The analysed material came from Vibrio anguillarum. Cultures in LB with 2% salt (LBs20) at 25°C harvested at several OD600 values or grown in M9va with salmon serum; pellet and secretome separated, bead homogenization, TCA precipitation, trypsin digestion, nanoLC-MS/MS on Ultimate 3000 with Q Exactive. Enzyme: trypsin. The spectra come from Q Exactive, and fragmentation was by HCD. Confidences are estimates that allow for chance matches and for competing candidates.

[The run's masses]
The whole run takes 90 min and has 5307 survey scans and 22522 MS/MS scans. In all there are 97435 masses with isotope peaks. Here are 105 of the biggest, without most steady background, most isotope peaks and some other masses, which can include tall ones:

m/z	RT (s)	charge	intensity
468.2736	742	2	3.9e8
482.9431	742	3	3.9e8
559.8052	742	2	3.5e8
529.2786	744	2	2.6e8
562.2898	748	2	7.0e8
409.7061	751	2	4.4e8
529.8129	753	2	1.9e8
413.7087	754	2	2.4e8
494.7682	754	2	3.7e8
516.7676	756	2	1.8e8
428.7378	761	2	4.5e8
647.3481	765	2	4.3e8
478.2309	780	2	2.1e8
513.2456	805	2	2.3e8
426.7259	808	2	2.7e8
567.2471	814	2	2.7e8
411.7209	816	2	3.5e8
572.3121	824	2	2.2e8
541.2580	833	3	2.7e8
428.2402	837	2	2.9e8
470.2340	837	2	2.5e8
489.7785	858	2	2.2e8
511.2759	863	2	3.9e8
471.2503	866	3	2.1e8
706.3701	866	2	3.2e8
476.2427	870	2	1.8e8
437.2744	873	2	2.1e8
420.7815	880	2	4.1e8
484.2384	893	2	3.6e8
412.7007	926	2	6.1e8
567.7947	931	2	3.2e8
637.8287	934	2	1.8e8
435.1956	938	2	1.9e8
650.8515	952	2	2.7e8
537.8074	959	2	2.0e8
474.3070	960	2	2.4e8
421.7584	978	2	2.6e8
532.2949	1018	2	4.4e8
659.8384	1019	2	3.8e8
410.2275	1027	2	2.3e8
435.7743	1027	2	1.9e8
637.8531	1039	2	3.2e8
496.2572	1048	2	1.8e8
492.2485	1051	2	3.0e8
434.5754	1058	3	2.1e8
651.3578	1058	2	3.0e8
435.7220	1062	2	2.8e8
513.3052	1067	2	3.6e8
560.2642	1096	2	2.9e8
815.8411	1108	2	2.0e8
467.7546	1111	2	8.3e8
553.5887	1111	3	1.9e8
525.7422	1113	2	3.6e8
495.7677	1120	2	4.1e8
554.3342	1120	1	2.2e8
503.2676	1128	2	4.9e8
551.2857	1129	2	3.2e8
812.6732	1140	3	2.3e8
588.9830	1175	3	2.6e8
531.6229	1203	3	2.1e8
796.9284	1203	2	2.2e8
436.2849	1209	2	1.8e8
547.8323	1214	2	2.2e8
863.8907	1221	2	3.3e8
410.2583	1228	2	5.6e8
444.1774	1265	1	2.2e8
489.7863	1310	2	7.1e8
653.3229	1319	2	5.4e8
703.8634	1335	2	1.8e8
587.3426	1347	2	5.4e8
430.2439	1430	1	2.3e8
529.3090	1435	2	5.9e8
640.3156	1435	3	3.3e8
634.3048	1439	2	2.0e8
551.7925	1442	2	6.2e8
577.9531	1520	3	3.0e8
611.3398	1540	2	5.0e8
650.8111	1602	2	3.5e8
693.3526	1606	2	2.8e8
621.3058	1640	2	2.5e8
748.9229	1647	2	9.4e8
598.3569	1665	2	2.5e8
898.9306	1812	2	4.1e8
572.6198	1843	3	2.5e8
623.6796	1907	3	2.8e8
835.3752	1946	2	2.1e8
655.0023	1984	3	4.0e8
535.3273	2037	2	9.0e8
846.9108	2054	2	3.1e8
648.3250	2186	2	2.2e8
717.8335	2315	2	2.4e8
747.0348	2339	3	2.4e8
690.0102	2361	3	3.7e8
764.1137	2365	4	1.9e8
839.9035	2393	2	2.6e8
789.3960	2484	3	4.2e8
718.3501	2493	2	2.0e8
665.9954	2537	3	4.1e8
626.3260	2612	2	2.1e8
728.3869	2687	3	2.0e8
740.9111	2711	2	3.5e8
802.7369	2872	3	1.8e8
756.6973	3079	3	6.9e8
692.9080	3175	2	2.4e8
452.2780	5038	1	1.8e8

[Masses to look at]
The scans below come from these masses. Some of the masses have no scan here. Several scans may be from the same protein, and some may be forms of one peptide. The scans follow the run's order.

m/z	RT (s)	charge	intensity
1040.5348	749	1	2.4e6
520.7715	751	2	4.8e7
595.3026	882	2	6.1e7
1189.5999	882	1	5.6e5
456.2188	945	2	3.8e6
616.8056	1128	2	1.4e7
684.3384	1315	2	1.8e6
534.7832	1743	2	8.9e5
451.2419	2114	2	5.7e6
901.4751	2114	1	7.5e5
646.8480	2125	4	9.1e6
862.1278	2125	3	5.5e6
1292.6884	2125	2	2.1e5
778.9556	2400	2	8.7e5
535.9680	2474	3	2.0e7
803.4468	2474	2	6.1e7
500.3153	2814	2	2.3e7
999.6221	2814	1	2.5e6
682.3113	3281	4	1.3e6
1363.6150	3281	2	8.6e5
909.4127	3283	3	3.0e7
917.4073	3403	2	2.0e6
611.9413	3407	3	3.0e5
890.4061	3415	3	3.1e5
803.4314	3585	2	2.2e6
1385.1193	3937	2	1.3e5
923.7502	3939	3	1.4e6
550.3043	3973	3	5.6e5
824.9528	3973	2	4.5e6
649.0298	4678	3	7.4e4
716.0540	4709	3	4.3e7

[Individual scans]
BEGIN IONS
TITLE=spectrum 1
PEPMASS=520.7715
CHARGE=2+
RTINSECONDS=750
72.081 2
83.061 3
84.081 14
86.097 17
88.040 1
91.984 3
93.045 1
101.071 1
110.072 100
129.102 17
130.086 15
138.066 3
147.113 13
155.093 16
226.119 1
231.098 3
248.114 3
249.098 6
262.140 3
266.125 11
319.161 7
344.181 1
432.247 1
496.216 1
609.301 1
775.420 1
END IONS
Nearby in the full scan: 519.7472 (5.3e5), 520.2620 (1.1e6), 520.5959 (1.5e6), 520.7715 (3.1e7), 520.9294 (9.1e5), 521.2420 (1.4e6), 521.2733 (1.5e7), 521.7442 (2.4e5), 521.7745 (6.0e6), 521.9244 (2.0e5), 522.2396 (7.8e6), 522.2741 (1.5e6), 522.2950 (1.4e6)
First choice: HQTELLGDK (0.99)
Source protein: Enolase (eno, A0A191W6B1)
What each peak is: 84.081 = imm(K-NH3), 86.097 = imm(L/I), 88.040 = imm(D), 101.071 = imm(Q), 110.072 = imm(H), 129.102 = y1-H2O, 130.086 = y1-NH3, 147.113 = y1, 231.098 = internal TE, 248.114 = b2-H2O, 249.098 = b2-NH3, 262.140 = y2, 266.125 = b2, 319.161 = y3, 344.181 = internal TEL, 432.247 = y4, 496.216 = b4, 609.301 = b5, 775.420 = y7

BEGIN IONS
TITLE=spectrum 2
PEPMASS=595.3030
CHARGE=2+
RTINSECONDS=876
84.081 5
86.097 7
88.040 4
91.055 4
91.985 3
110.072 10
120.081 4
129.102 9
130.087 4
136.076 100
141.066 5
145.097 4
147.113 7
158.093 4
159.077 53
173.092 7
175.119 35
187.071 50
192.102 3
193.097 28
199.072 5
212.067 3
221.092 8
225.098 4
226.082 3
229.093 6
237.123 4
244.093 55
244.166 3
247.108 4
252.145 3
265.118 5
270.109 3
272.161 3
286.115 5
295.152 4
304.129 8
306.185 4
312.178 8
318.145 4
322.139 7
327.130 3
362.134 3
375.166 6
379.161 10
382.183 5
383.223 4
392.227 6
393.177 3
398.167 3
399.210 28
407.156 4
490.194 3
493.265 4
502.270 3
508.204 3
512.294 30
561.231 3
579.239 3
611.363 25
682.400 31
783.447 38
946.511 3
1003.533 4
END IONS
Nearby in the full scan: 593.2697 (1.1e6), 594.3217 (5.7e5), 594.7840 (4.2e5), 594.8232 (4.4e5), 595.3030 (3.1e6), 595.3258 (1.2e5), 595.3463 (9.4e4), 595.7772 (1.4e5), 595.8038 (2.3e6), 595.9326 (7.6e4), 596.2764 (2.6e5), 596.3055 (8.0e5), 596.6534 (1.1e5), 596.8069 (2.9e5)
First choice: DAGYTAVISHR (0.99)
Source protein: Enolase (eno, A0A191W6B1)
What each peak is: 86.097 = imm(L/I), 88.040 = a1, 110.072 = imm(H), 136.076 = imm(Y), 145.097 = internal TA-CO, 158.093 = y1-NH3, 159.077 = a2, 173.092 = internal TA, 175.119 = y1, 187.071 = b2, 193.097 = internal GY-CO, 221.092 = internal GY, 225.098 = internal SH, 226.082 = b3-H2O, 237.123 = internal YT-CO, 244.093 = b3, 247.108 = internal YT-H2O, 265.118 = internal YT, 272.161 = internal TAV, 295.152 = y2-NH3, 304.129 = internal GYT-H2O, 306.185 = y5^2, 312.178 = y2, 322.139 = internal GYT, 379.161 = a4, 382.183 = y3-NH3, 383.223 = y7-H2O^2, 392.227 = y7^2, 393.177 = internal AGYT, 399.210 = y3, 407.156 = b4, 490.194 = b5-H2O, 493.265 = y9-H2O^2, 502.270 = y9^2, 508.204 = b5, 512.294 = y4, 561.231 = b6-H2O, 579.239 = b6, 611.363 = y5, 682.400 = y6, 783.447 = y7, 946.511 = y8, 1003.533 = y9

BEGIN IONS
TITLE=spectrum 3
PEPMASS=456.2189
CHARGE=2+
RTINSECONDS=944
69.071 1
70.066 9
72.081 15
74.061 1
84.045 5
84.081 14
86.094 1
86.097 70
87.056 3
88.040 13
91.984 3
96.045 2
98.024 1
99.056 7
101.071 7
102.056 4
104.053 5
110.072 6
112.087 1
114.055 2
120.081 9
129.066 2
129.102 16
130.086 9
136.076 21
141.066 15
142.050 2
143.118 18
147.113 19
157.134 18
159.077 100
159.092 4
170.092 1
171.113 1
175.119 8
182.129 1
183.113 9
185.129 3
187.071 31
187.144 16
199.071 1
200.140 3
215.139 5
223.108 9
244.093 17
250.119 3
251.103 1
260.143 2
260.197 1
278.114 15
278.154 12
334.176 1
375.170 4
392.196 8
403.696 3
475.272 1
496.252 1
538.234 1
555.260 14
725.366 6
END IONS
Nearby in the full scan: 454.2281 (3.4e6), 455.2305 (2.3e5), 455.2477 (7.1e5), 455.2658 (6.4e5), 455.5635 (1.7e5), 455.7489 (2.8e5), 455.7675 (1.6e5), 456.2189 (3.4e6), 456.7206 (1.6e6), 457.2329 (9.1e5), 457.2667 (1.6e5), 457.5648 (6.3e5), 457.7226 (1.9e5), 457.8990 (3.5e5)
First choice: DAGIYNMK (0.99)
Source protein: Enolase (eno, A0A191W6B1)
What each peak is: 84.081 = imm(K-NH3), 86.097 = imm(L/I), 87.056 = imm(N), 88.040 = a1, 101.071 = internal AG-CO, 104.053 = imm(M), 129.066 = internal AG, 129.102 = y1-H2O, 130.086 = y1-NH3, 136.076 = imm(Y), 143.118 = internal GI-CO, 147.113 = y1, 159.077 = a2, 171.113 = internal GI, 187.071 = b2, 244.093 = b3, 250.119 = internal YN-CO, 260.143 = y2-H2O, 278.114 = internal YN, 278.154 = y2, 334.176 = internal GIY, 375.170 = y3-NH3, 392.196 = y3, 538.234 = y4-NH3, 555.260 = y4, 725.366 = y6

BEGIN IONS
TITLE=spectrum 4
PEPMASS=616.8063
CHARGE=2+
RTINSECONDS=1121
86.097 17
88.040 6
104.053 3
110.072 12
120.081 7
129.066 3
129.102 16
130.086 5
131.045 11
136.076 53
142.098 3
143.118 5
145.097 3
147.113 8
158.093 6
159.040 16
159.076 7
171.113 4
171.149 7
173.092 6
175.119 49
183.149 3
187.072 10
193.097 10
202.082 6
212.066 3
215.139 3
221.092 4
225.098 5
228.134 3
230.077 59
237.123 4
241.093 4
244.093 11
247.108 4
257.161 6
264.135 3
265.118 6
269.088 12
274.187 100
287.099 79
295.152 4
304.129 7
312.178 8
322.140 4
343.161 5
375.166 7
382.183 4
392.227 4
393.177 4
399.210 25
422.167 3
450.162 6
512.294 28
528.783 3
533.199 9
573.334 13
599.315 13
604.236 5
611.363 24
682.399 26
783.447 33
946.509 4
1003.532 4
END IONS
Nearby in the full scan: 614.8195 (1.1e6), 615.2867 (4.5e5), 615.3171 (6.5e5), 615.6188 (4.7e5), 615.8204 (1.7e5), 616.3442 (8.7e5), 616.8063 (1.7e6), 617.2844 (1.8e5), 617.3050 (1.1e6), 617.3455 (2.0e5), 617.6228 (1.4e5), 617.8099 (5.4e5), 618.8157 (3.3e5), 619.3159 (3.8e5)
Compared with scan 2, this peptide measures about 43.01 Da heavier. The peaks in common include scan 2's y3, y4, y5, y6, y7, y7^2, y8 and y9. Moved by the same mass: scan 2's b2 to 230.077, b3 to 287.099, b4 to 450.162.
First choice: (carb)-DAGYTAVISHR (0.85)
Source protein: Enolase (eno, A0A191W6B1)
What each peak is: 86.097 = imm(L/I), 88.040 = imm(D), 110.072 = imm(H), 129.066 = internal AG, 131.045 = a1, 136.076 = imm(Y), 143.118 = internal AV-CO, 145.097 = internal TA-CO, 158.093 = y1-NH3, 159.040 = b1, 171.113 = internal AV, 173.092 = internal TA, 175.119 = y1, 193.097 = internal GY-CO, 202.082 = a2, 212.066 = b2-H2O, 221.092 = internal GY, 225.098 = internal SH, 230.077 = b2, 237.123 = internal YT-CO, 247.108 = internal YT-H2O, 265.118 = internal YT, 269.088 = b3-H2O, 287.099 = b3, 295.152 = y2-NH3, 304.129 = internal GYT-H2O, 312.178 = y2, 322.140 = internal GYT, 382.183 = y3-NH3, 392.227 = y7^2, 393.177 = internal AGYT, 399.210 = y3, 422.167 = a4, 450.162 = b4, 512.294 = y4, 528.783 = y10-H2O^2, 533.199 = b5-H2O, 604.236 = b6-H2O, 611.363 = y5, 682.399 = y6, 783.447 = y7, 946.509 = y8, 1003.532 = y9

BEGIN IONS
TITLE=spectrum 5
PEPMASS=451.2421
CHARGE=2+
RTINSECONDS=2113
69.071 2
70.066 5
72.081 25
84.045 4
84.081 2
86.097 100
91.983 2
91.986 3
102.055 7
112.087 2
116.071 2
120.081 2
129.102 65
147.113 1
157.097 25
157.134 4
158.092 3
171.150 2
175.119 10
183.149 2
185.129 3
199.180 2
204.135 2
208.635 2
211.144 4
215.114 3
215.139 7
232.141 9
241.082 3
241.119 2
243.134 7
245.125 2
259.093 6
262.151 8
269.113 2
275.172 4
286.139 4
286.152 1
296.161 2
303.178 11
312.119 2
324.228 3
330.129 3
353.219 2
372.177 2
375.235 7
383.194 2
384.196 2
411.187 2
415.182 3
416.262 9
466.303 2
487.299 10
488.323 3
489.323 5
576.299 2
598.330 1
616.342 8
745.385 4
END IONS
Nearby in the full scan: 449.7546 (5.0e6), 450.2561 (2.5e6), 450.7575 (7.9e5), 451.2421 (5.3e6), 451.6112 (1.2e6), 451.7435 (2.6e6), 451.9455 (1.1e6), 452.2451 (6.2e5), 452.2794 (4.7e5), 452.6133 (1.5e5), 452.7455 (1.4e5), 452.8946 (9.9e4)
First choice: (carb)-IEEALAGR (0.90)
Source protein: Enolase (eno, A0A191W6B1)
What each peak is: 84.045 = imm(E-H2O), 86.097 = imm(L/I), 102.055 = imm(E), 112.087 = imm(R-NH3), 129.102 = a1, 157.097 = b1, 157.134 = internal AL-CO, 158.092 = y1-NH3, 175.119 = y1, 185.129 = internal AL, 208.635 = y4^2, 215.114 = y2-NH3, 232.141 = y2, 241.082 = internal EE-H2O, 259.093 = internal EE, 286.139 = b2, 286.152 = y3-NH3, 303.178 = y3, 312.119 = internal EEA-H2O, 330.129 = internal EEA, 415.182 = b3, 416.262 = y4, 487.299 = y5, 598.330 = y6-H2O, 616.342 = y6, 745.385 = y7

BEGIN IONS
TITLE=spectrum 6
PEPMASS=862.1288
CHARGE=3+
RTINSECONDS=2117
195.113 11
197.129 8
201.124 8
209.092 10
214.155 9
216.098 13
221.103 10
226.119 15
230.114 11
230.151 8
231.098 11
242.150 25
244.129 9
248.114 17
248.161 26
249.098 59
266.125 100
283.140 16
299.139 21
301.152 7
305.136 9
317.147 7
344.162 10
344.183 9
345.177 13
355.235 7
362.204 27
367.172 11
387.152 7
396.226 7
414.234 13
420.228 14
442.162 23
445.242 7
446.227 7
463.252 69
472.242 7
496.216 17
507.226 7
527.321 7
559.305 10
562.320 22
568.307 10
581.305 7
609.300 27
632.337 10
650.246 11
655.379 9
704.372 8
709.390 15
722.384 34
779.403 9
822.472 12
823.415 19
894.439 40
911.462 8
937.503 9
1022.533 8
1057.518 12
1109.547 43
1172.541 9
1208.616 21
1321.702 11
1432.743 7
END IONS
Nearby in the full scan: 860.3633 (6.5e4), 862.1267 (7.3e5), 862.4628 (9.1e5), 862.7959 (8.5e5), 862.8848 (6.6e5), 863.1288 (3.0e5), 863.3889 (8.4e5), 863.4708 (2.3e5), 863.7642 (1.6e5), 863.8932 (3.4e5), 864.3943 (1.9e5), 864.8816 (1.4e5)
Compared with scan 1, this peptide measures about 1543.84 Da heavier. Recurring here: scan 1's b2, b4 and b5.
First choice: HQTELLGDKIQLVGDDLFVTNTK (0.99)
Source protein: Enolase (eno, A0A191W6B1)
What each peak is: 201.124 = internal VT, 214.155 = internal IQ-CO, 216.098 = internal TN, 230.114 = internal QT, 230.151 = y2-H2O, 231.098 = internal TE, 242.150 = internal IQ, 244.129 = internal DK, 248.114 = b2-H2O, 248.161 = y2, 249.098 = b2-NH3, 266.125 = b2, 301.152 = internal GDK, 317.147 = internal TNT, 344.183 = internal TEL, 345.177 = y3-NH3, 355.235 = internal IQL, 362.204 = y3, 367.172 = b3, 387.152 = internal VGDD, 414.234 = internal LGDK, 445.242 = y4-H2O, 446.227 = y4-NH3, 463.252 = y4, 472.242 = internal QTEL, 496.216 = b4, 559.305 = b10-H2O^2, 562.320 = y5, 568.307 = b10^2, 581.305 = a5, 609.300 = b5, 632.337 = b11^2, 704.372 = b6-H2O, 709.390 = y6, 722.384 = b6, 779.403 = b7, 822.472 = y7, 894.439 = b8, 937.503 = y8, 1022.533 = b9, 1109.547 = y10, 1208.616 = y11, 1321.702 = y12, 1432.743 = y13-NH3

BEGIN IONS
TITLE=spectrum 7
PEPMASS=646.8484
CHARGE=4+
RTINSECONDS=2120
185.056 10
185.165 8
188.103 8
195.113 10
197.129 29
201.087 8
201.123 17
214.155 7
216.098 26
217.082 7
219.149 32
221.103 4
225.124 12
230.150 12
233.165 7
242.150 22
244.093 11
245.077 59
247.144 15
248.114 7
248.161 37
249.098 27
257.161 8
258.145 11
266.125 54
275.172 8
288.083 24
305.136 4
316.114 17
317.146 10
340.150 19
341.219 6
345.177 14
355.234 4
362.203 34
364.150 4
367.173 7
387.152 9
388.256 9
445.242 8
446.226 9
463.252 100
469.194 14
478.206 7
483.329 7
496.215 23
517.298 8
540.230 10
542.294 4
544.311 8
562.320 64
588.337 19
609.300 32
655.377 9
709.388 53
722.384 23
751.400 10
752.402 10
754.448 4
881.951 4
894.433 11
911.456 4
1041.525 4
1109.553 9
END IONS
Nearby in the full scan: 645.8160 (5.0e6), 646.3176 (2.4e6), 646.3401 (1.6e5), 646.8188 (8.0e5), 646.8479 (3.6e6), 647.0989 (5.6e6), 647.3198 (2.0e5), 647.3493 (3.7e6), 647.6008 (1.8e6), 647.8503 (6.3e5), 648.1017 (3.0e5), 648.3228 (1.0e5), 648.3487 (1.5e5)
The same neutral mass as scan 6, at another charge and at about the same time. Recurring here: that scan's b6, b8, y2, y3, y4, y5, y6 and y10.
First choice: HQTELLGDKIQLVGDDLFVTNTK (0.99)
Source protein: Enolase (eno, A0A191W6B1)
What each peak is: 188.103 = internal TN-CO, 201.123 = internal VT, 214.155 = internal IQ-CO, 216.098 = internal TN, 219.149 = internal FV-CO, 230.150 = y2-H2O, 242.150 = internal IQ, 247.144 = internal FV, 248.114 = b2-H2O, 248.161 = y2, 249.098 = b2-NH3, 266.125 = b2, 288.083 = internal GDD, 317.146 = internal TNT, 341.219 = internal QLV, 345.177 = y3-NH3, 355.234 = internal IQL, 362.203 = y3, 367.173 = b3, 387.152 = internal VGDD, 445.242 = y4-H2O, 446.226 = y4-NH3, 463.252 = y4, 478.206 = b4-H2O, 483.329 = internal KIQL, 496.215 = b4, 544.311 = y5-H2O, 562.320 = y5, 609.300 = b5, 709.388 = y6, 722.384 = b6, 881.951 = b16^2, 894.433 = b8, 1109.553 = y10

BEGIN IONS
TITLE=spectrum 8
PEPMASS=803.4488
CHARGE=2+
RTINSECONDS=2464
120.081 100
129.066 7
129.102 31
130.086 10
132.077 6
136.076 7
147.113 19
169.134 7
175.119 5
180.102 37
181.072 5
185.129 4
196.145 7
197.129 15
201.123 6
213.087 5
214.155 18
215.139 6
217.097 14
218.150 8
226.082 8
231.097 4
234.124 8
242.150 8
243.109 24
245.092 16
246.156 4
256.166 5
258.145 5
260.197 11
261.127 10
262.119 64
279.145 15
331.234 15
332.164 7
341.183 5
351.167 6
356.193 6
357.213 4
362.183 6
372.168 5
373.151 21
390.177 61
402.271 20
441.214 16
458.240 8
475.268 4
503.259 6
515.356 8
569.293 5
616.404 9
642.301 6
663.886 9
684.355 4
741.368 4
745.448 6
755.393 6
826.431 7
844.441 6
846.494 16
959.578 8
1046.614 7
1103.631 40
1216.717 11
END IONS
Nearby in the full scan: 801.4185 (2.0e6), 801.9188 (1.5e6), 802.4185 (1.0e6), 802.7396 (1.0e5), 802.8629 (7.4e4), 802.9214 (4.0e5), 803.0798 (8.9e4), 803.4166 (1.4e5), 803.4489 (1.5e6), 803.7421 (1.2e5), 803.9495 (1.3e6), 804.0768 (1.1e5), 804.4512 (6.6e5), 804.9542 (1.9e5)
First choice: FNQIGSLTETLAAIK (0.99)
Source protein: Enolase (eno, A0A191W6B1)
What each peak is: 120.081 = imm(F), 129.102 = y1-H2O, 130.086 = y1-NH3, 147.113 = y1, 185.129 = internal LA, 197.129 = internal LT-H2O, 201.123 = internal SL, 213.087 = internal TE-H2O, 214.155 = internal QI-CO, 215.139 = internal LT, 231.097 = internal TE, 234.124 = a2, 242.150 = internal QI, 243.109 = internal NQ, 245.092 = b2-NH3, 256.166 = internal LAA, 258.145 = internal IGS, 260.197 = y2, 262.119 = b2, 331.234 = y3, 356.193 = internal NQI, 357.213 = internal TLAA, 362.183 = a3, 372.168 = b3-H2O, 373.151 = b3-NH3, 390.177 = b3, 402.271 = y4, 475.268 = a4, 503.259 = b4, 515.356 = y5, 616.404 = y6, 663.886 = y13-H2O^2, 745.448 = y7, 846.494 = y8, 959.578 = y9, 1046.614 = y10, 1103.631 = y11, 1216.717 = y12

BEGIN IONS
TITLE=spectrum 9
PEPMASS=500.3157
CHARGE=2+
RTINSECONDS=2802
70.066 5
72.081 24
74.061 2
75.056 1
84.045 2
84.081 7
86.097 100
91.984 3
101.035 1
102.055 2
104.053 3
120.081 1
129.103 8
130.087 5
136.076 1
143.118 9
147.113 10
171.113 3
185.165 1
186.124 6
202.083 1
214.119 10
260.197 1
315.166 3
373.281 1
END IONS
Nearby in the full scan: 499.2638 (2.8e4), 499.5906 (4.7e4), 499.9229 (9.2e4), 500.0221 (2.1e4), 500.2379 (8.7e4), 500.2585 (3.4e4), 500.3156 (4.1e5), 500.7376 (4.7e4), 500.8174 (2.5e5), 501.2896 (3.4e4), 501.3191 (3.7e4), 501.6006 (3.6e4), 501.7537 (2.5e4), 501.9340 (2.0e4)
First choice: (carb)-GIVNSILIK (0.85)
Source protein: Enolase (eno, A0A191W6B1)
What each peak is: 72.081 = imm(V), 84.081 = imm(K-NH3), 86.097 = imm(L/I), 101.035 = b1, 129.103 = y1-H2O, 130.087 = y1-NH3, 147.113 = y1, 186.124 = a2, 202.083 = internal NS, 214.119 = b2, 260.197 = y2, 315.166 = internal NSI, 373.281 = y3

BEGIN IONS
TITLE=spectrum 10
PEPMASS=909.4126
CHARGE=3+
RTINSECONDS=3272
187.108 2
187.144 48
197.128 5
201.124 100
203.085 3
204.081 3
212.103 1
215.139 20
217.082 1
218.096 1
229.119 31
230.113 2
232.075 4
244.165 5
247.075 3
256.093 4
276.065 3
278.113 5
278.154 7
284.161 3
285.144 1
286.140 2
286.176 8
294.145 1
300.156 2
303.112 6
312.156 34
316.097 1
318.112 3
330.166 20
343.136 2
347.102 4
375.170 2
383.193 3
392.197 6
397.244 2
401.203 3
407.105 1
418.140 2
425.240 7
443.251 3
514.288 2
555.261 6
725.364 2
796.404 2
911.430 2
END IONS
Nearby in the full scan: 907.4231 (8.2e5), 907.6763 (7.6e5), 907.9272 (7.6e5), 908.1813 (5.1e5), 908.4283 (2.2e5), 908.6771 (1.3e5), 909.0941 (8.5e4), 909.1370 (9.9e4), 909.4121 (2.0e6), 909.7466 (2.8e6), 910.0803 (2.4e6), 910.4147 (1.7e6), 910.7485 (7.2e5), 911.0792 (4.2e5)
Relative to scan 3, the neutral mass is about 1814.79 Da heavier. Recurring here: that scan's y2, y3, y4 and y6.
First choice: DITLAMDC(cam)AASEFFDKDAGIYNMK (0.90)
Source protein: Enolase (eno, A0A191W6B1)
What each peak is: 187.144 = internal IT-CO, 197.128 = internal IT-H2O, 201.124 = a2, 203.085 = internal AM, 204.081 = internal C(cam)A-CO, 212.103 = internal AAS-H2O, 215.139 = internal IT, 217.082 = internal SE, 229.119 = b2, 230.113 = internal AAS, 232.075 = internal C(cam)A, 247.075 = internal MD, 276.065 = internal DC(cam), 278.113 = internal YN, 278.154 = y2, 286.176 = internal TLA, 303.112 = internal C(cam)AA, 312.156 = b3-H2O, 318.112 = internal AMD, 330.166 = b3, 347.102 = internal DC(cam)A, 375.170 = y3-NH3, 392.197 = y3, 407.105 = internal MDC(cam), 418.140 = internal DC(cam)AA, 425.240 = b4-H2O, 443.251 = b4, 514.288 = b5, 555.261 = y4, 725.364 = y6, 796.404 = y7, 911.430 = y8

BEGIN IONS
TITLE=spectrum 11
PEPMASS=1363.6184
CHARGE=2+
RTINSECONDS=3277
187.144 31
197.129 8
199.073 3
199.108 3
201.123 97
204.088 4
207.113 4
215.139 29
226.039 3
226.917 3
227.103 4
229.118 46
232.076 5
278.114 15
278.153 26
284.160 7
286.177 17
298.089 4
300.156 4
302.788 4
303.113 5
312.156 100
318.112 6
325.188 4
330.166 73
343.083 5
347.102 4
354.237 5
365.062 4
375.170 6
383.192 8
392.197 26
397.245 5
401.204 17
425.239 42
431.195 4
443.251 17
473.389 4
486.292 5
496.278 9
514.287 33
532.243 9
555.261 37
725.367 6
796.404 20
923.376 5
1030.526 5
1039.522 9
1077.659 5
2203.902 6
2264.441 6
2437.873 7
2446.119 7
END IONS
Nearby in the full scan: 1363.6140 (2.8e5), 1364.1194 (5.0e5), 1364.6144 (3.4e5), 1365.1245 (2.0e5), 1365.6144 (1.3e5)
Same neutral mass as scan 10, at another charge and at about the same time. Recurring here: scan 10's b3, b4, b5, y2, y3, y4, y6 and y7.
First choice: DITLAMDC(cam)AASEFFDKDAGIYNMK (0.90)
Source protein: Enolase (eno, A0A191W6B1)
What each peak is: 187.144 = internal IT-CO, 197.129 = internal IT-H2O, 201.123 = a2, 215.139 = internal IT, 229.118 = b2, 232.076 = internal C(cam)A, 278.114 = internal YN, 278.153 = y2, 286.177 = internal TLA, 303.113 = internal C(cam)AA, 312.156 = b3-H2O, 318.112 = internal AMD, 330.166 = b3, 347.102 = internal DC(cam)A, 375.170 = y3-NH3, 392.197 = y3, 425.239 = b4-H2O, 431.195 = internal LAMD, 443.251 = b4, 486.292 = a5, 496.278 = b5-H2O, 514.287 = b5, 555.261 = y4, 725.367 = y6, 796.404 = y7, 1039.522 = y9

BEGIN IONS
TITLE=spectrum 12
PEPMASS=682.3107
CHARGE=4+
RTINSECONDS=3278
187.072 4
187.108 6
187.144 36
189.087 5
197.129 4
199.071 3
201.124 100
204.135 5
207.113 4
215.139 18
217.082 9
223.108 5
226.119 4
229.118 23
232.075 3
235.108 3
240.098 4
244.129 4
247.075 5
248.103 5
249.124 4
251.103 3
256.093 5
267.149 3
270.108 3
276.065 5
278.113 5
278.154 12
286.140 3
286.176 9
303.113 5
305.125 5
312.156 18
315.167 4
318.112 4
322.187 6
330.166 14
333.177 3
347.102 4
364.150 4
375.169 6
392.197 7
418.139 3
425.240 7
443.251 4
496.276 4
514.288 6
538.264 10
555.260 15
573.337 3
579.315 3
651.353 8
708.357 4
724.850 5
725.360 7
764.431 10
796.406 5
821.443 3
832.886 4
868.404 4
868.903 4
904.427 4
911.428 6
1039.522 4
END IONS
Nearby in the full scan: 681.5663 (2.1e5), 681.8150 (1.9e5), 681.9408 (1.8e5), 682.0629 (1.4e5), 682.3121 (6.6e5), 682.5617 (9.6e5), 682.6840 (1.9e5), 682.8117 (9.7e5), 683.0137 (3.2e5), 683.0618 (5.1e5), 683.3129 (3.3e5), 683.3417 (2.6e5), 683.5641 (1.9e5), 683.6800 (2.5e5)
Same neutral mass as scan 10, at another charge and at about the same time. Shared peaks include that scan's b4, b5, y2, y3, y4, y6, y7 and y8.
First choice: DITLAMDC(cam)AASEFFDKDAGIYNMK (0.99)
Source protein: Enolase (eno, A0A191W6B1)
What each peak is: 187.144 = internal IT-CO, 189.087 = internal SE-CO, 197.129 = internal IT-H2O, 199.071 = internal SE-H2O, 201.124 = a2, 215.139 = internal IT, 217.082 = internal SE, 229.118 = b2, 232.075 = internal C(cam)A, 244.129 = internal DK, 247.075 = internal MD, 276.065 = internal DC(cam), 278.113 = internal YN, 278.154 = y2, 286.176 = internal TLA, 303.113 = internal C(cam)AA, 312.156 = b3-H2O, 315.167 = internal KDA, 318.112 = internal AMD, 330.166 = b3, 347.102 = internal DC(cam)A, 364.150 = internal SEF, 375.169 = y3-NH3, 392.197 = y3, 418.139 = internal DC(cam)AA, 425.240 = b4-H2O, 443.251 = b4, 496.276 = b5-H2O, 514.288 = b5, 538.264 = internal FFDK, 555.260 = y4, 724.850 = y12^2, 725.360 = y6, 796.406 = y7, 832.886 = y14^2, 868.404 = y15^2, 868.903 = y15^2 iso1, 911.428 = y8, 1039.522 = y9
Probably mixed in: ADVSYISTGGGAFLEFVEGK [z=3] - 187.072 = b2, 204.135 = y2, 286.140 = b3, 333.177 = y3, 579.315 = y5, 708.357 = y6, 821.443 = y7

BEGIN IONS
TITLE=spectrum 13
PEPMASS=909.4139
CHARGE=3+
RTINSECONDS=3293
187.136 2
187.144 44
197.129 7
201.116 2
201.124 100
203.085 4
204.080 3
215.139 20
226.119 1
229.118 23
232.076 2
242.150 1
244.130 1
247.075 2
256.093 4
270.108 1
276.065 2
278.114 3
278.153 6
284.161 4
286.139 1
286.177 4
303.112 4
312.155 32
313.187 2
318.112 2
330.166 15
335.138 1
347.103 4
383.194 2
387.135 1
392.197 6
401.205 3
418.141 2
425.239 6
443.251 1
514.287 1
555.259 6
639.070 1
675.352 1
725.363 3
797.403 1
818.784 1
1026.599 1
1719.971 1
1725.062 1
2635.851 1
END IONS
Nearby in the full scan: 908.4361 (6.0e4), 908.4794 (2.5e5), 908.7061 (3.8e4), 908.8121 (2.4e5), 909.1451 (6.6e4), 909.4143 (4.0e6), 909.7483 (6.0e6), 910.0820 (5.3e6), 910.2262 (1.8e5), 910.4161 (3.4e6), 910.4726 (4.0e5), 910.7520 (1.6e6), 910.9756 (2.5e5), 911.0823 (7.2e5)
Same neutral mass as scan 11, at another charge and at about the same time. Shared peaks include scan 11's b2, b3, b4, b5, y2, y3, y4 and y6.
First choice: DITLAMDC(cam)AASEFFDKDAGIYNMK (0.90)
Source protein: Enolase (eno, A0A191W6B1)
What each peak is: 187.144 = internal IT-CO, 197.129 = internal IT-H2O, 201.124 = a2, 203.085 = internal AM, 204.080 = internal C(cam)A-CO, 215.139 = internal IT, 229.118 = b2, 232.076 = internal C(cam)A, 242.150 = internal AGI, 244.130 = internal DK, 247.075 = internal MD, 276.065 = internal DC(cam), 278.114 = internal YN, 278.153 = y2, 286.177 = internal TLA, 303.112 = internal C(cam)AA, 312.155 = b3-H2O, 318.112 = internal AMD, 330.166 = b3, 347.103 = internal DC(cam)A, 392.197 = y3, 418.141 = internal DC(cam)AA, 425.239 = b4-H2O, 443.251 = b4, 514.287 = b5, 555.259 = y4, 725.363 = y6

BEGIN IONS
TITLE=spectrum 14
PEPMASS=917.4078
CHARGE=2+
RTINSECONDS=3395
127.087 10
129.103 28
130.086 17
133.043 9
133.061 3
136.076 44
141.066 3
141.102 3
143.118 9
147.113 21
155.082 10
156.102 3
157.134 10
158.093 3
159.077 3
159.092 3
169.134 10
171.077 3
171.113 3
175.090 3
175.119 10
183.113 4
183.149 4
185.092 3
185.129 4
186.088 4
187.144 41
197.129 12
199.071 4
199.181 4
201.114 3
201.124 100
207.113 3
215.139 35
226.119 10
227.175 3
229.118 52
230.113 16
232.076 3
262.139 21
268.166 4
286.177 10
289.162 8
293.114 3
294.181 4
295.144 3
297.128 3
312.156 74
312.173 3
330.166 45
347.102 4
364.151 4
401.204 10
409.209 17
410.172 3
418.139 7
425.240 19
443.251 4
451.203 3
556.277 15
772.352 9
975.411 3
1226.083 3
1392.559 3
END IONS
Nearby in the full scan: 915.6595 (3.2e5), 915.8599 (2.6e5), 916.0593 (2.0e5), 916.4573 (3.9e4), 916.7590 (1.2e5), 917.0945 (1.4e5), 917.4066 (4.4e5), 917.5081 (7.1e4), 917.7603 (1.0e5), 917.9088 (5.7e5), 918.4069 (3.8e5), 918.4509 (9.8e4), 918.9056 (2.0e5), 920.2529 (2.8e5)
Against scan 12, this peptide measures about 892.41 Da lighter. The peaks in common include that scan's b2, b3 and b4. Moved by the same mass: that scan's y9 to 147.113 (y1 here).
First choice: DITLAMDC(cam)AASEFFDK (0.99)
Source protein: Enolase (eno, A0A191W6B1)
What each peak is: 129.103 = y1-H2O, 130.086 = y1-NH3, 133.043 = imm(C(cam)), 141.066 = internal AS-H2O, 147.113 = y1, 157.134 = internal LA-CO, 159.077 = internal AS, 185.129 = internal LA, 187.144 = internal IT-CO, 197.129 = internal IT-H2O, 201.124 = a2, 215.139 = internal IT, 229.118 = b2, 230.113 = internal AAS, 232.076 = internal C(cam)A, 262.139 = y2, 268.166 = internal TLA-H2O, 286.177 = internal TLA, 295.144 = internal FF, 312.156 = b3-H2O, 330.166 = b3, 347.102 = internal DC(cam)A, 364.151 = internal SEF, 409.209 = y3, 410.172 = internal FFD, 418.139 = internal DC(cam)AA, 425.240 = b4-H2O, 443.251 = b4, 556.277 = y4, 772.352 = y6

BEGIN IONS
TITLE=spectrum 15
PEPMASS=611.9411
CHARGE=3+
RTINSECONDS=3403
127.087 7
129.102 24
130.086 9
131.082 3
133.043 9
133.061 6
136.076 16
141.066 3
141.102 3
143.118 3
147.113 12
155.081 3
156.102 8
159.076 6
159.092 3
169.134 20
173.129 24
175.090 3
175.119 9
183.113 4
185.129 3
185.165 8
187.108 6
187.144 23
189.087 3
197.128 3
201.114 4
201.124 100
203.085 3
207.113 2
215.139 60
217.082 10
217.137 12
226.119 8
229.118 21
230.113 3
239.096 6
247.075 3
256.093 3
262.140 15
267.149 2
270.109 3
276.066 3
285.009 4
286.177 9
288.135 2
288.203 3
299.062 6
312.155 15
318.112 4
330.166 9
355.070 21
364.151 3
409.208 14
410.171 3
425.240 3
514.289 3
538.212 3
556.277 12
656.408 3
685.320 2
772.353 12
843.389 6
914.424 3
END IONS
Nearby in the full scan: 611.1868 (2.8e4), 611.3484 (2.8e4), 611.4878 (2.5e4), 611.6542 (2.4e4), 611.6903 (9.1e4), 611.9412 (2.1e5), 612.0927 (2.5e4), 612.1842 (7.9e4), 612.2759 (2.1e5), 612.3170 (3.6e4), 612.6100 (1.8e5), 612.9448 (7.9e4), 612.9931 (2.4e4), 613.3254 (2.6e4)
Same neutral mass as scan 14, in a different charge state and at about the same time. Shared peaks include that scan's b2, b3, y1, y2, y3, y4 and y6.
First choice: DITLAMDC(cam)AASEFFDK (0.99)
Source protein: Enolase (eno, A0A191W6B1)
What each peak is: 129.102 = y1-H2O, 130.086 = y1-NH3, 133.043 = imm(C(cam)), 147.113 = y1, 201.124 = a2, 229.118 = b2, 230.113 = internal AAS, 262.140 = y2, 286.177 = internal TLA, 312.155 = b3-H2O, 318.112 = internal AMD, 330.166 = b3, 364.151 = internal SEF, 409.208 = y3, 410.171 = internal FFD, 425.240 = b4-H2O, 514.289 = b5, 556.277 = y4, 685.320 = y5, 772.353 = y6, 843.389 = y7, 914.424 = y8

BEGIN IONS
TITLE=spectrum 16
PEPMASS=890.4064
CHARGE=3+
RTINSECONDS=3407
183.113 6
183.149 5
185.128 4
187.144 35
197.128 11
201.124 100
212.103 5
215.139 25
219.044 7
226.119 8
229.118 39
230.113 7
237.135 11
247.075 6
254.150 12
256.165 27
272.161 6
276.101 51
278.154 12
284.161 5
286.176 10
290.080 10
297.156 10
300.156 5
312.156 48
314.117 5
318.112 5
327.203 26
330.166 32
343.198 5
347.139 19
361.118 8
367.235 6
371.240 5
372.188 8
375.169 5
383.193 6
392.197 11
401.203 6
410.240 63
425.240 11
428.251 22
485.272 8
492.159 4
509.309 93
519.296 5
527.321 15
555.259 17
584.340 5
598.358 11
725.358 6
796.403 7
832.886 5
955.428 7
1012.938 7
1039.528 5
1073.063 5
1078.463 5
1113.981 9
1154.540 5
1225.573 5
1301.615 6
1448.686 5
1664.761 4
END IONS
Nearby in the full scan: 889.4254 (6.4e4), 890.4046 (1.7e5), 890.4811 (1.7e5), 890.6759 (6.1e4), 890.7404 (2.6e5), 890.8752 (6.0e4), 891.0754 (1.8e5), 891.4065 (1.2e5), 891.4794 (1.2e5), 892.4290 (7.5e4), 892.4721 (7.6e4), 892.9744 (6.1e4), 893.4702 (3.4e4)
Compared with scan 12, this peptide measures about 57.02 Da lighter. Recurring here: that scan's b2, b3, y2, y3, y4, y7, y9 and y14^2.
First choice: DITLAMDCAASEFFDKDAGIYNMK (0.99)
Source protein: Enolase (eno, A0A191W6B1)
What each peak is: 201.124 = a2, 212.103 = internal AAS-H2O, 229.118 = b2, 230.113 = internal AAS, 278.154 = y2, 286.176 = internal TLA, 290.080 = internal DCA, 312.156 = b3-H2O, 318.112 = internal AMD, 330.166 = b3, 361.118 = internal DCAA, 372.188 = internal KDAG, 375.169 = y3-NH3, 392.197 = y3, 425.240 = b4-H2O, 555.259 = y4, 796.403 = y7, 832.886 = y14^2, 955.428 = y17^2, 1012.938 = y18^2, 1039.528 = y9, 1078.463 = y19^2, 1113.981 = y20^2, 1301.615 = y11, 1448.686 = y12, 1664.761 = y14

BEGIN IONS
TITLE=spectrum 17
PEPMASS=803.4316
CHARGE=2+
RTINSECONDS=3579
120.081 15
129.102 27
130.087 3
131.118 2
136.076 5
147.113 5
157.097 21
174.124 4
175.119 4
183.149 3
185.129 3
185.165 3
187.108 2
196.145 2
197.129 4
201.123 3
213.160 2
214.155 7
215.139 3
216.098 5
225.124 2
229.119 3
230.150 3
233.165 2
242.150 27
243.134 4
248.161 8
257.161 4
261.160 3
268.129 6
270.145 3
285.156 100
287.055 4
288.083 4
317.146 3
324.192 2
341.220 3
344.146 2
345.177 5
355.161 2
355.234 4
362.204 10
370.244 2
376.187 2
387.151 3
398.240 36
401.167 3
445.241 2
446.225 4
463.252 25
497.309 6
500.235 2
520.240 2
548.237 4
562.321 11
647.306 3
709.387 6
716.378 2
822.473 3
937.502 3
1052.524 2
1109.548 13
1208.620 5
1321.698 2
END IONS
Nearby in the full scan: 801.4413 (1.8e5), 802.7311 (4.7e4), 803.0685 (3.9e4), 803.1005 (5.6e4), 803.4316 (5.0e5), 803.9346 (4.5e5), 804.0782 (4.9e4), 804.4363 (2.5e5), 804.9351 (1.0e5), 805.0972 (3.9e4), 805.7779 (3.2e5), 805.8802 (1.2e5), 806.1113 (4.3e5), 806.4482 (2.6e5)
Compared with scan 7, this peptide measures about 978.52 Da lighter. The peaks in common include scan 7's y2, y3, y4, y5, y6 and y10.
First choice: (carb)-IQLVGDDLFVTNTK (0.90)
Source protein: Enolase (eno, A0A191W6B1)
What each peak is: 120.081 = imm(F), 129.102 = a1, 130.087 = y1-NH3, 147.113 = y1, 157.097 = b1, 185.165 = internal LV-CO, 201.123 = internal VT, 213.160 = internal LV, 214.155 = internal QL-CO, 216.098 = internal TN, 229.119 = internal DL, 230.150 = y2-H2O, 233.165 = internal LF-CO, 242.150 = internal QL, 248.161 = y2, 257.161 = a2, 261.160 = internal LF, 268.129 = b2-NH3, 285.156 = b2, 288.083 = internal GDD, 317.146 = internal TNT, 341.220 = internal QLV, 344.146 = internal DDL, 345.177 = y3-NH3, 362.204 = y3, 370.244 = a3, 376.187 = internal DLF, 387.151 = internal VGDD, 398.240 = b3, 401.167 = internal GDDL, 445.241 = y4-H2O, 446.225 = y4-NH3, 463.252 = y4, 497.309 = b4, 562.321 = y5, 709.387 = y6, 716.378 = y13-H2O^2, 822.473 = y7, 937.502 = y8, 1052.524 = y9, 1109.548 = y10, 1208.620 = y11, 1321.698 = y12

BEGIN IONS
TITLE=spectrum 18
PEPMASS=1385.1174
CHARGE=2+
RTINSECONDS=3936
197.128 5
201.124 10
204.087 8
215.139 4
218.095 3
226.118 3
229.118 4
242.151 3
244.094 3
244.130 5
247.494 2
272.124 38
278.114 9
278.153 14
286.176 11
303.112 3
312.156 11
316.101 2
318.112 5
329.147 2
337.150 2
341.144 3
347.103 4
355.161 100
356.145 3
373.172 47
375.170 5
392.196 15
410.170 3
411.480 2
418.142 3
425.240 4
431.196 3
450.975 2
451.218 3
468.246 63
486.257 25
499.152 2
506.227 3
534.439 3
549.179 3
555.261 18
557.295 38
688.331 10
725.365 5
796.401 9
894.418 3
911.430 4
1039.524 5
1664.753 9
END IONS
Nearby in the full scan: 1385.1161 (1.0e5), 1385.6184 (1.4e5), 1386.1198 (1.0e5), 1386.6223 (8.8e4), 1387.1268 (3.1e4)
Compared with scan 11, this peptide measures about 43.00 Da heavier. Shared peaks include that scan's y2, y3, y4, y6, y7 and y9. Moved by the same mass: that scan's b2 to 272.124, b3 to 373.172, b4 to 486.257, b5 to 557.295.
First choice: (carb)-DITLAMDC(cam)AASEFFDKDAGIYNMK (0.90)
Source protein: Enolase (eno, A0A191W6B1)
What each peak is: 197.128 = internal IT-H2O, 215.139 = internal IT, 242.151 = internal AGI, 244.094 = internal DAG, 244.130 = a2, 272.124 = b2, 278.114 = internal YN, 278.153 = y2, 286.176 = internal TLA, 303.112 = internal C(cam)AA, 318.112 = internal AMD, 347.103 = internal DC(cam)A, 355.161 = b3-H2O, 373.172 = b3, 375.170 = y3-NH3, 392.196 = y3, 410.170 = internal FFD, 418.142 = internal DC(cam)AA, 431.196 = internal LAMD, 468.246 = b4-H2O, 486.257 = b4, 506.227 = internal FDKD, 555.261 = y4, 557.295 = b5, 688.331 = b6, 725.365 = y6, 796.401 = y7, 911.430 = y8, 1039.524 = y9, 1664.753 = y14

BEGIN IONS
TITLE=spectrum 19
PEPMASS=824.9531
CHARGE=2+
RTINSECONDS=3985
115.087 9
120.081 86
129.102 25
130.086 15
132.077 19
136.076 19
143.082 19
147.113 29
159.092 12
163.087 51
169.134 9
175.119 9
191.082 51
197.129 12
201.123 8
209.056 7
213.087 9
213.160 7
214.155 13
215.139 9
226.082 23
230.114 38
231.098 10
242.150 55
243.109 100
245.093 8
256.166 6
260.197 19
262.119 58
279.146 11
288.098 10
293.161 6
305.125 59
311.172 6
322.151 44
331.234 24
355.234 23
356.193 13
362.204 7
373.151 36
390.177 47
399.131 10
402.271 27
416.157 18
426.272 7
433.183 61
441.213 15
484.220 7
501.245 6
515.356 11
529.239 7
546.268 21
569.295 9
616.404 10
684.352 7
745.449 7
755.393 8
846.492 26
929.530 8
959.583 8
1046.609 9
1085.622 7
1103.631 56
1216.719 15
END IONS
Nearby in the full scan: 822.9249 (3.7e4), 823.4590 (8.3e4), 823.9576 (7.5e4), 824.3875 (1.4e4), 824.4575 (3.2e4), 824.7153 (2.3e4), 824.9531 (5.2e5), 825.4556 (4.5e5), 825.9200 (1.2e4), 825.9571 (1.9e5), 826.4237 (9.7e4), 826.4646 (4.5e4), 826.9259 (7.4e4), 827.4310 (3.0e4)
Compared with scan 8, this peptide measures about 43.01 Da heavier. Recurring here: that scan's y5, y6, y7, y8, y9, y10, y11 and y12. Shifted by that mass: scan 8's b2 to 305.125, b3 to 433.183, b4 to 546.268.
First choice: (carb)-FNQIGSLTETLAAIK (0.85)
Source protein: Enolase (eno, A0A191W6B1)
What each peak is: 115.087 = internal AA-CO, 120.081 = imm(F), 129.102 = y1-H2O, 130.086 = y1-NH3, 143.082 = internal AA, 147.113 = y1, 163.087 = a1, 191.082 = b1, 197.129 = internal LT-H2O, 201.123 = internal SL, 213.087 = internal TE-H2O, 214.155 = internal QI-CO, 215.139 = internal LT, 231.098 = internal TE, 242.150 = internal QI, 243.109 = internal NQ, 256.166 = internal LAA, 260.197 = y2, 288.098 = b2-NH3, 305.125 = b2, 331.234 = y3, 356.193 = internal NQI, 402.271 = y4, 416.157 = b3-NH3, 433.183 = b3, 515.356 = y5, 529.239 = b4-NH3, 546.268 = b4, 616.404 = y6, 745.449 = y7, 846.492 = y8, 959.583 = y9, 1046.609 = y10, 1085.622 = y11-H2O, 1103.631 = y11, 1216.719 = y12

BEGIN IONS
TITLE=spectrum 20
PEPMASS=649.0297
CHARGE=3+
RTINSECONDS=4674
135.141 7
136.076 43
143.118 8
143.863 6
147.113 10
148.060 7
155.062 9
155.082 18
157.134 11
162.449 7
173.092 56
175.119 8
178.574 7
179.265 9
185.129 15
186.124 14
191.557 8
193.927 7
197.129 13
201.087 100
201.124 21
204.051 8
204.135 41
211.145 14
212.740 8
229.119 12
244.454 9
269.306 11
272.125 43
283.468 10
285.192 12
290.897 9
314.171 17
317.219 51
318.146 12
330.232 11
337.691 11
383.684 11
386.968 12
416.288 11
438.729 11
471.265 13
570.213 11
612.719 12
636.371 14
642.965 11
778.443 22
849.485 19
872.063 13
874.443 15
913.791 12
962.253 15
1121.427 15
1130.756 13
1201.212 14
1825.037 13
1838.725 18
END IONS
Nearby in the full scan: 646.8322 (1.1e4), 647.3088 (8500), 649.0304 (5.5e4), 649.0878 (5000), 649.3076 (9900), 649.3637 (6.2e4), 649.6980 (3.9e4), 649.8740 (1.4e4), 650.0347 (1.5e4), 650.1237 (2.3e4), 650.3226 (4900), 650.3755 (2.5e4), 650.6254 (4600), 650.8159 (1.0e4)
First choice: AEALEVIAEAVAAAGYVLGK (0.90)
Source protein: Enolase (eno, A0A191W6B1)
What each peak is: 136.076 = imm(Y), 147.113 = y1, 157.134 = internal AL-CO, 173.092 = a2, 185.129 = internal AL, 186.124 = y2-H2O, 201.087 = b2, 201.124 = internal EV-CO, 204.135 = y2, 229.119 = internal EV, 272.125 = b3, 314.171 = internal EAL, 317.219 = y3, 416.288 = y4, 636.371 = y6, 778.443 = y8, 849.485 = y9

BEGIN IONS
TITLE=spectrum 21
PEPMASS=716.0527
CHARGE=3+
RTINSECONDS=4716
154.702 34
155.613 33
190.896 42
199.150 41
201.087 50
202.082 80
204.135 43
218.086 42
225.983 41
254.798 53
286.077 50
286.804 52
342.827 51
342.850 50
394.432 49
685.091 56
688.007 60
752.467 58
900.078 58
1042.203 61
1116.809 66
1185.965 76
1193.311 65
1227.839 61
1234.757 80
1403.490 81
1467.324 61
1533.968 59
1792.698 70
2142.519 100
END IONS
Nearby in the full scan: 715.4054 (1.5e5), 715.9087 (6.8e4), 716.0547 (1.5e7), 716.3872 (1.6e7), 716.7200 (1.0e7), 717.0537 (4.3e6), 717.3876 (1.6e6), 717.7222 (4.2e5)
First choice: SNAEALEVIAEAVAAAGYVLGK (0.60)
Source protein: Enolase (eno, A0A191W6B1), if the peptide is right
What each peak is: 202.082 = b2, 204.135 = y2

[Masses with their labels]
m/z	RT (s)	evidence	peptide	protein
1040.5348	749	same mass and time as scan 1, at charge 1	HQTELLGDK	eno
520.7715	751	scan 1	HQTELLGDK	eno
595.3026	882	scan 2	DAGYTAVISHR	eno
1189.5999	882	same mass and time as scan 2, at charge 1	DAGYTAVISHR	eno
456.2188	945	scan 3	DAGIYNMK	eno
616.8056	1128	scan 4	(carb)-DAGYTAVISHR	eno
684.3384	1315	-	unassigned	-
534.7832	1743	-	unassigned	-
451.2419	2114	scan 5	(carb)-IEEALAGR	eno
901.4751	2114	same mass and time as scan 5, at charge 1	(carb)-IEEALAGR	eno
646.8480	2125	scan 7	HQTELLGDKIQLVGDDLFVTNTK	eno
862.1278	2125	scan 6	HQTELLGDKIQLVGDDLFVTNTK	eno
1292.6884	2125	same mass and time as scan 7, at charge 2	HQTELLGDKIQLVGDDLFVTNTK	eno
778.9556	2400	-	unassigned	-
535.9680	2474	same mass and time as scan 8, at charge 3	FNQIGSLTETLAAIK	eno
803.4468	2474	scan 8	FNQIGSLTETLAAIK	eno
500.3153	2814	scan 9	(carb)-GIVNSILIK	eno
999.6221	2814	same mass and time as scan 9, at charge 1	(carb)-GIVNSILIK	eno
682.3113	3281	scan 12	DITLAMDC(cam)AASEFFDKDAGIYNMK	eno
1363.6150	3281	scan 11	DITLAMDC(cam)AASEFFDKDAGIYNMK	eno
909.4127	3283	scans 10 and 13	DITLAMDC(cam)AASEFFDKDAGIYNMK	eno
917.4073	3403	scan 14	DITLAMDC(cam)AASEFFDK	eno
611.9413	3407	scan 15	DITLAMDC(cam)AASEFFDK	eno
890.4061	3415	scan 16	DITLAMDCAASEFFDKDAGIYNMK	eno
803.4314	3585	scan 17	(carb)-IQLVGDDLFVTNTK	eno
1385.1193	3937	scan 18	(carb)-DITLAMDC(cam)AASEFFDKDAGIYNMK	eno
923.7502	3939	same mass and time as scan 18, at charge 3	(carb)-DITLAMDC(cam)AASEFFDKDAGIYNMK	eno
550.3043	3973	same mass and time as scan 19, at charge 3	(carb)-FNQIGSLTETLAAIK	eno
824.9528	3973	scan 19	(carb)-FNQIGSLTETLAAIK	eno
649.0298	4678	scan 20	AEALEVIAEAVAAAGYVLGK	eno
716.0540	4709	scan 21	SNAEALEVIAEAVAAAGYVLGK (uncertain)	eno, if the peptide is right

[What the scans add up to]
- Scans 1, 2, 3, 4, 5, 6, 7, 8, 9, 10, 11, 12, 13, 14, 15, 16, 17, 18, 19 and 20: 11 peptides of Enolase (eno, A0A191W6B1). These scans cover residues 220-263, 304-326, 335-358, 362-372 and 413-420 of its 433 residues. Scan 21 may belong here too.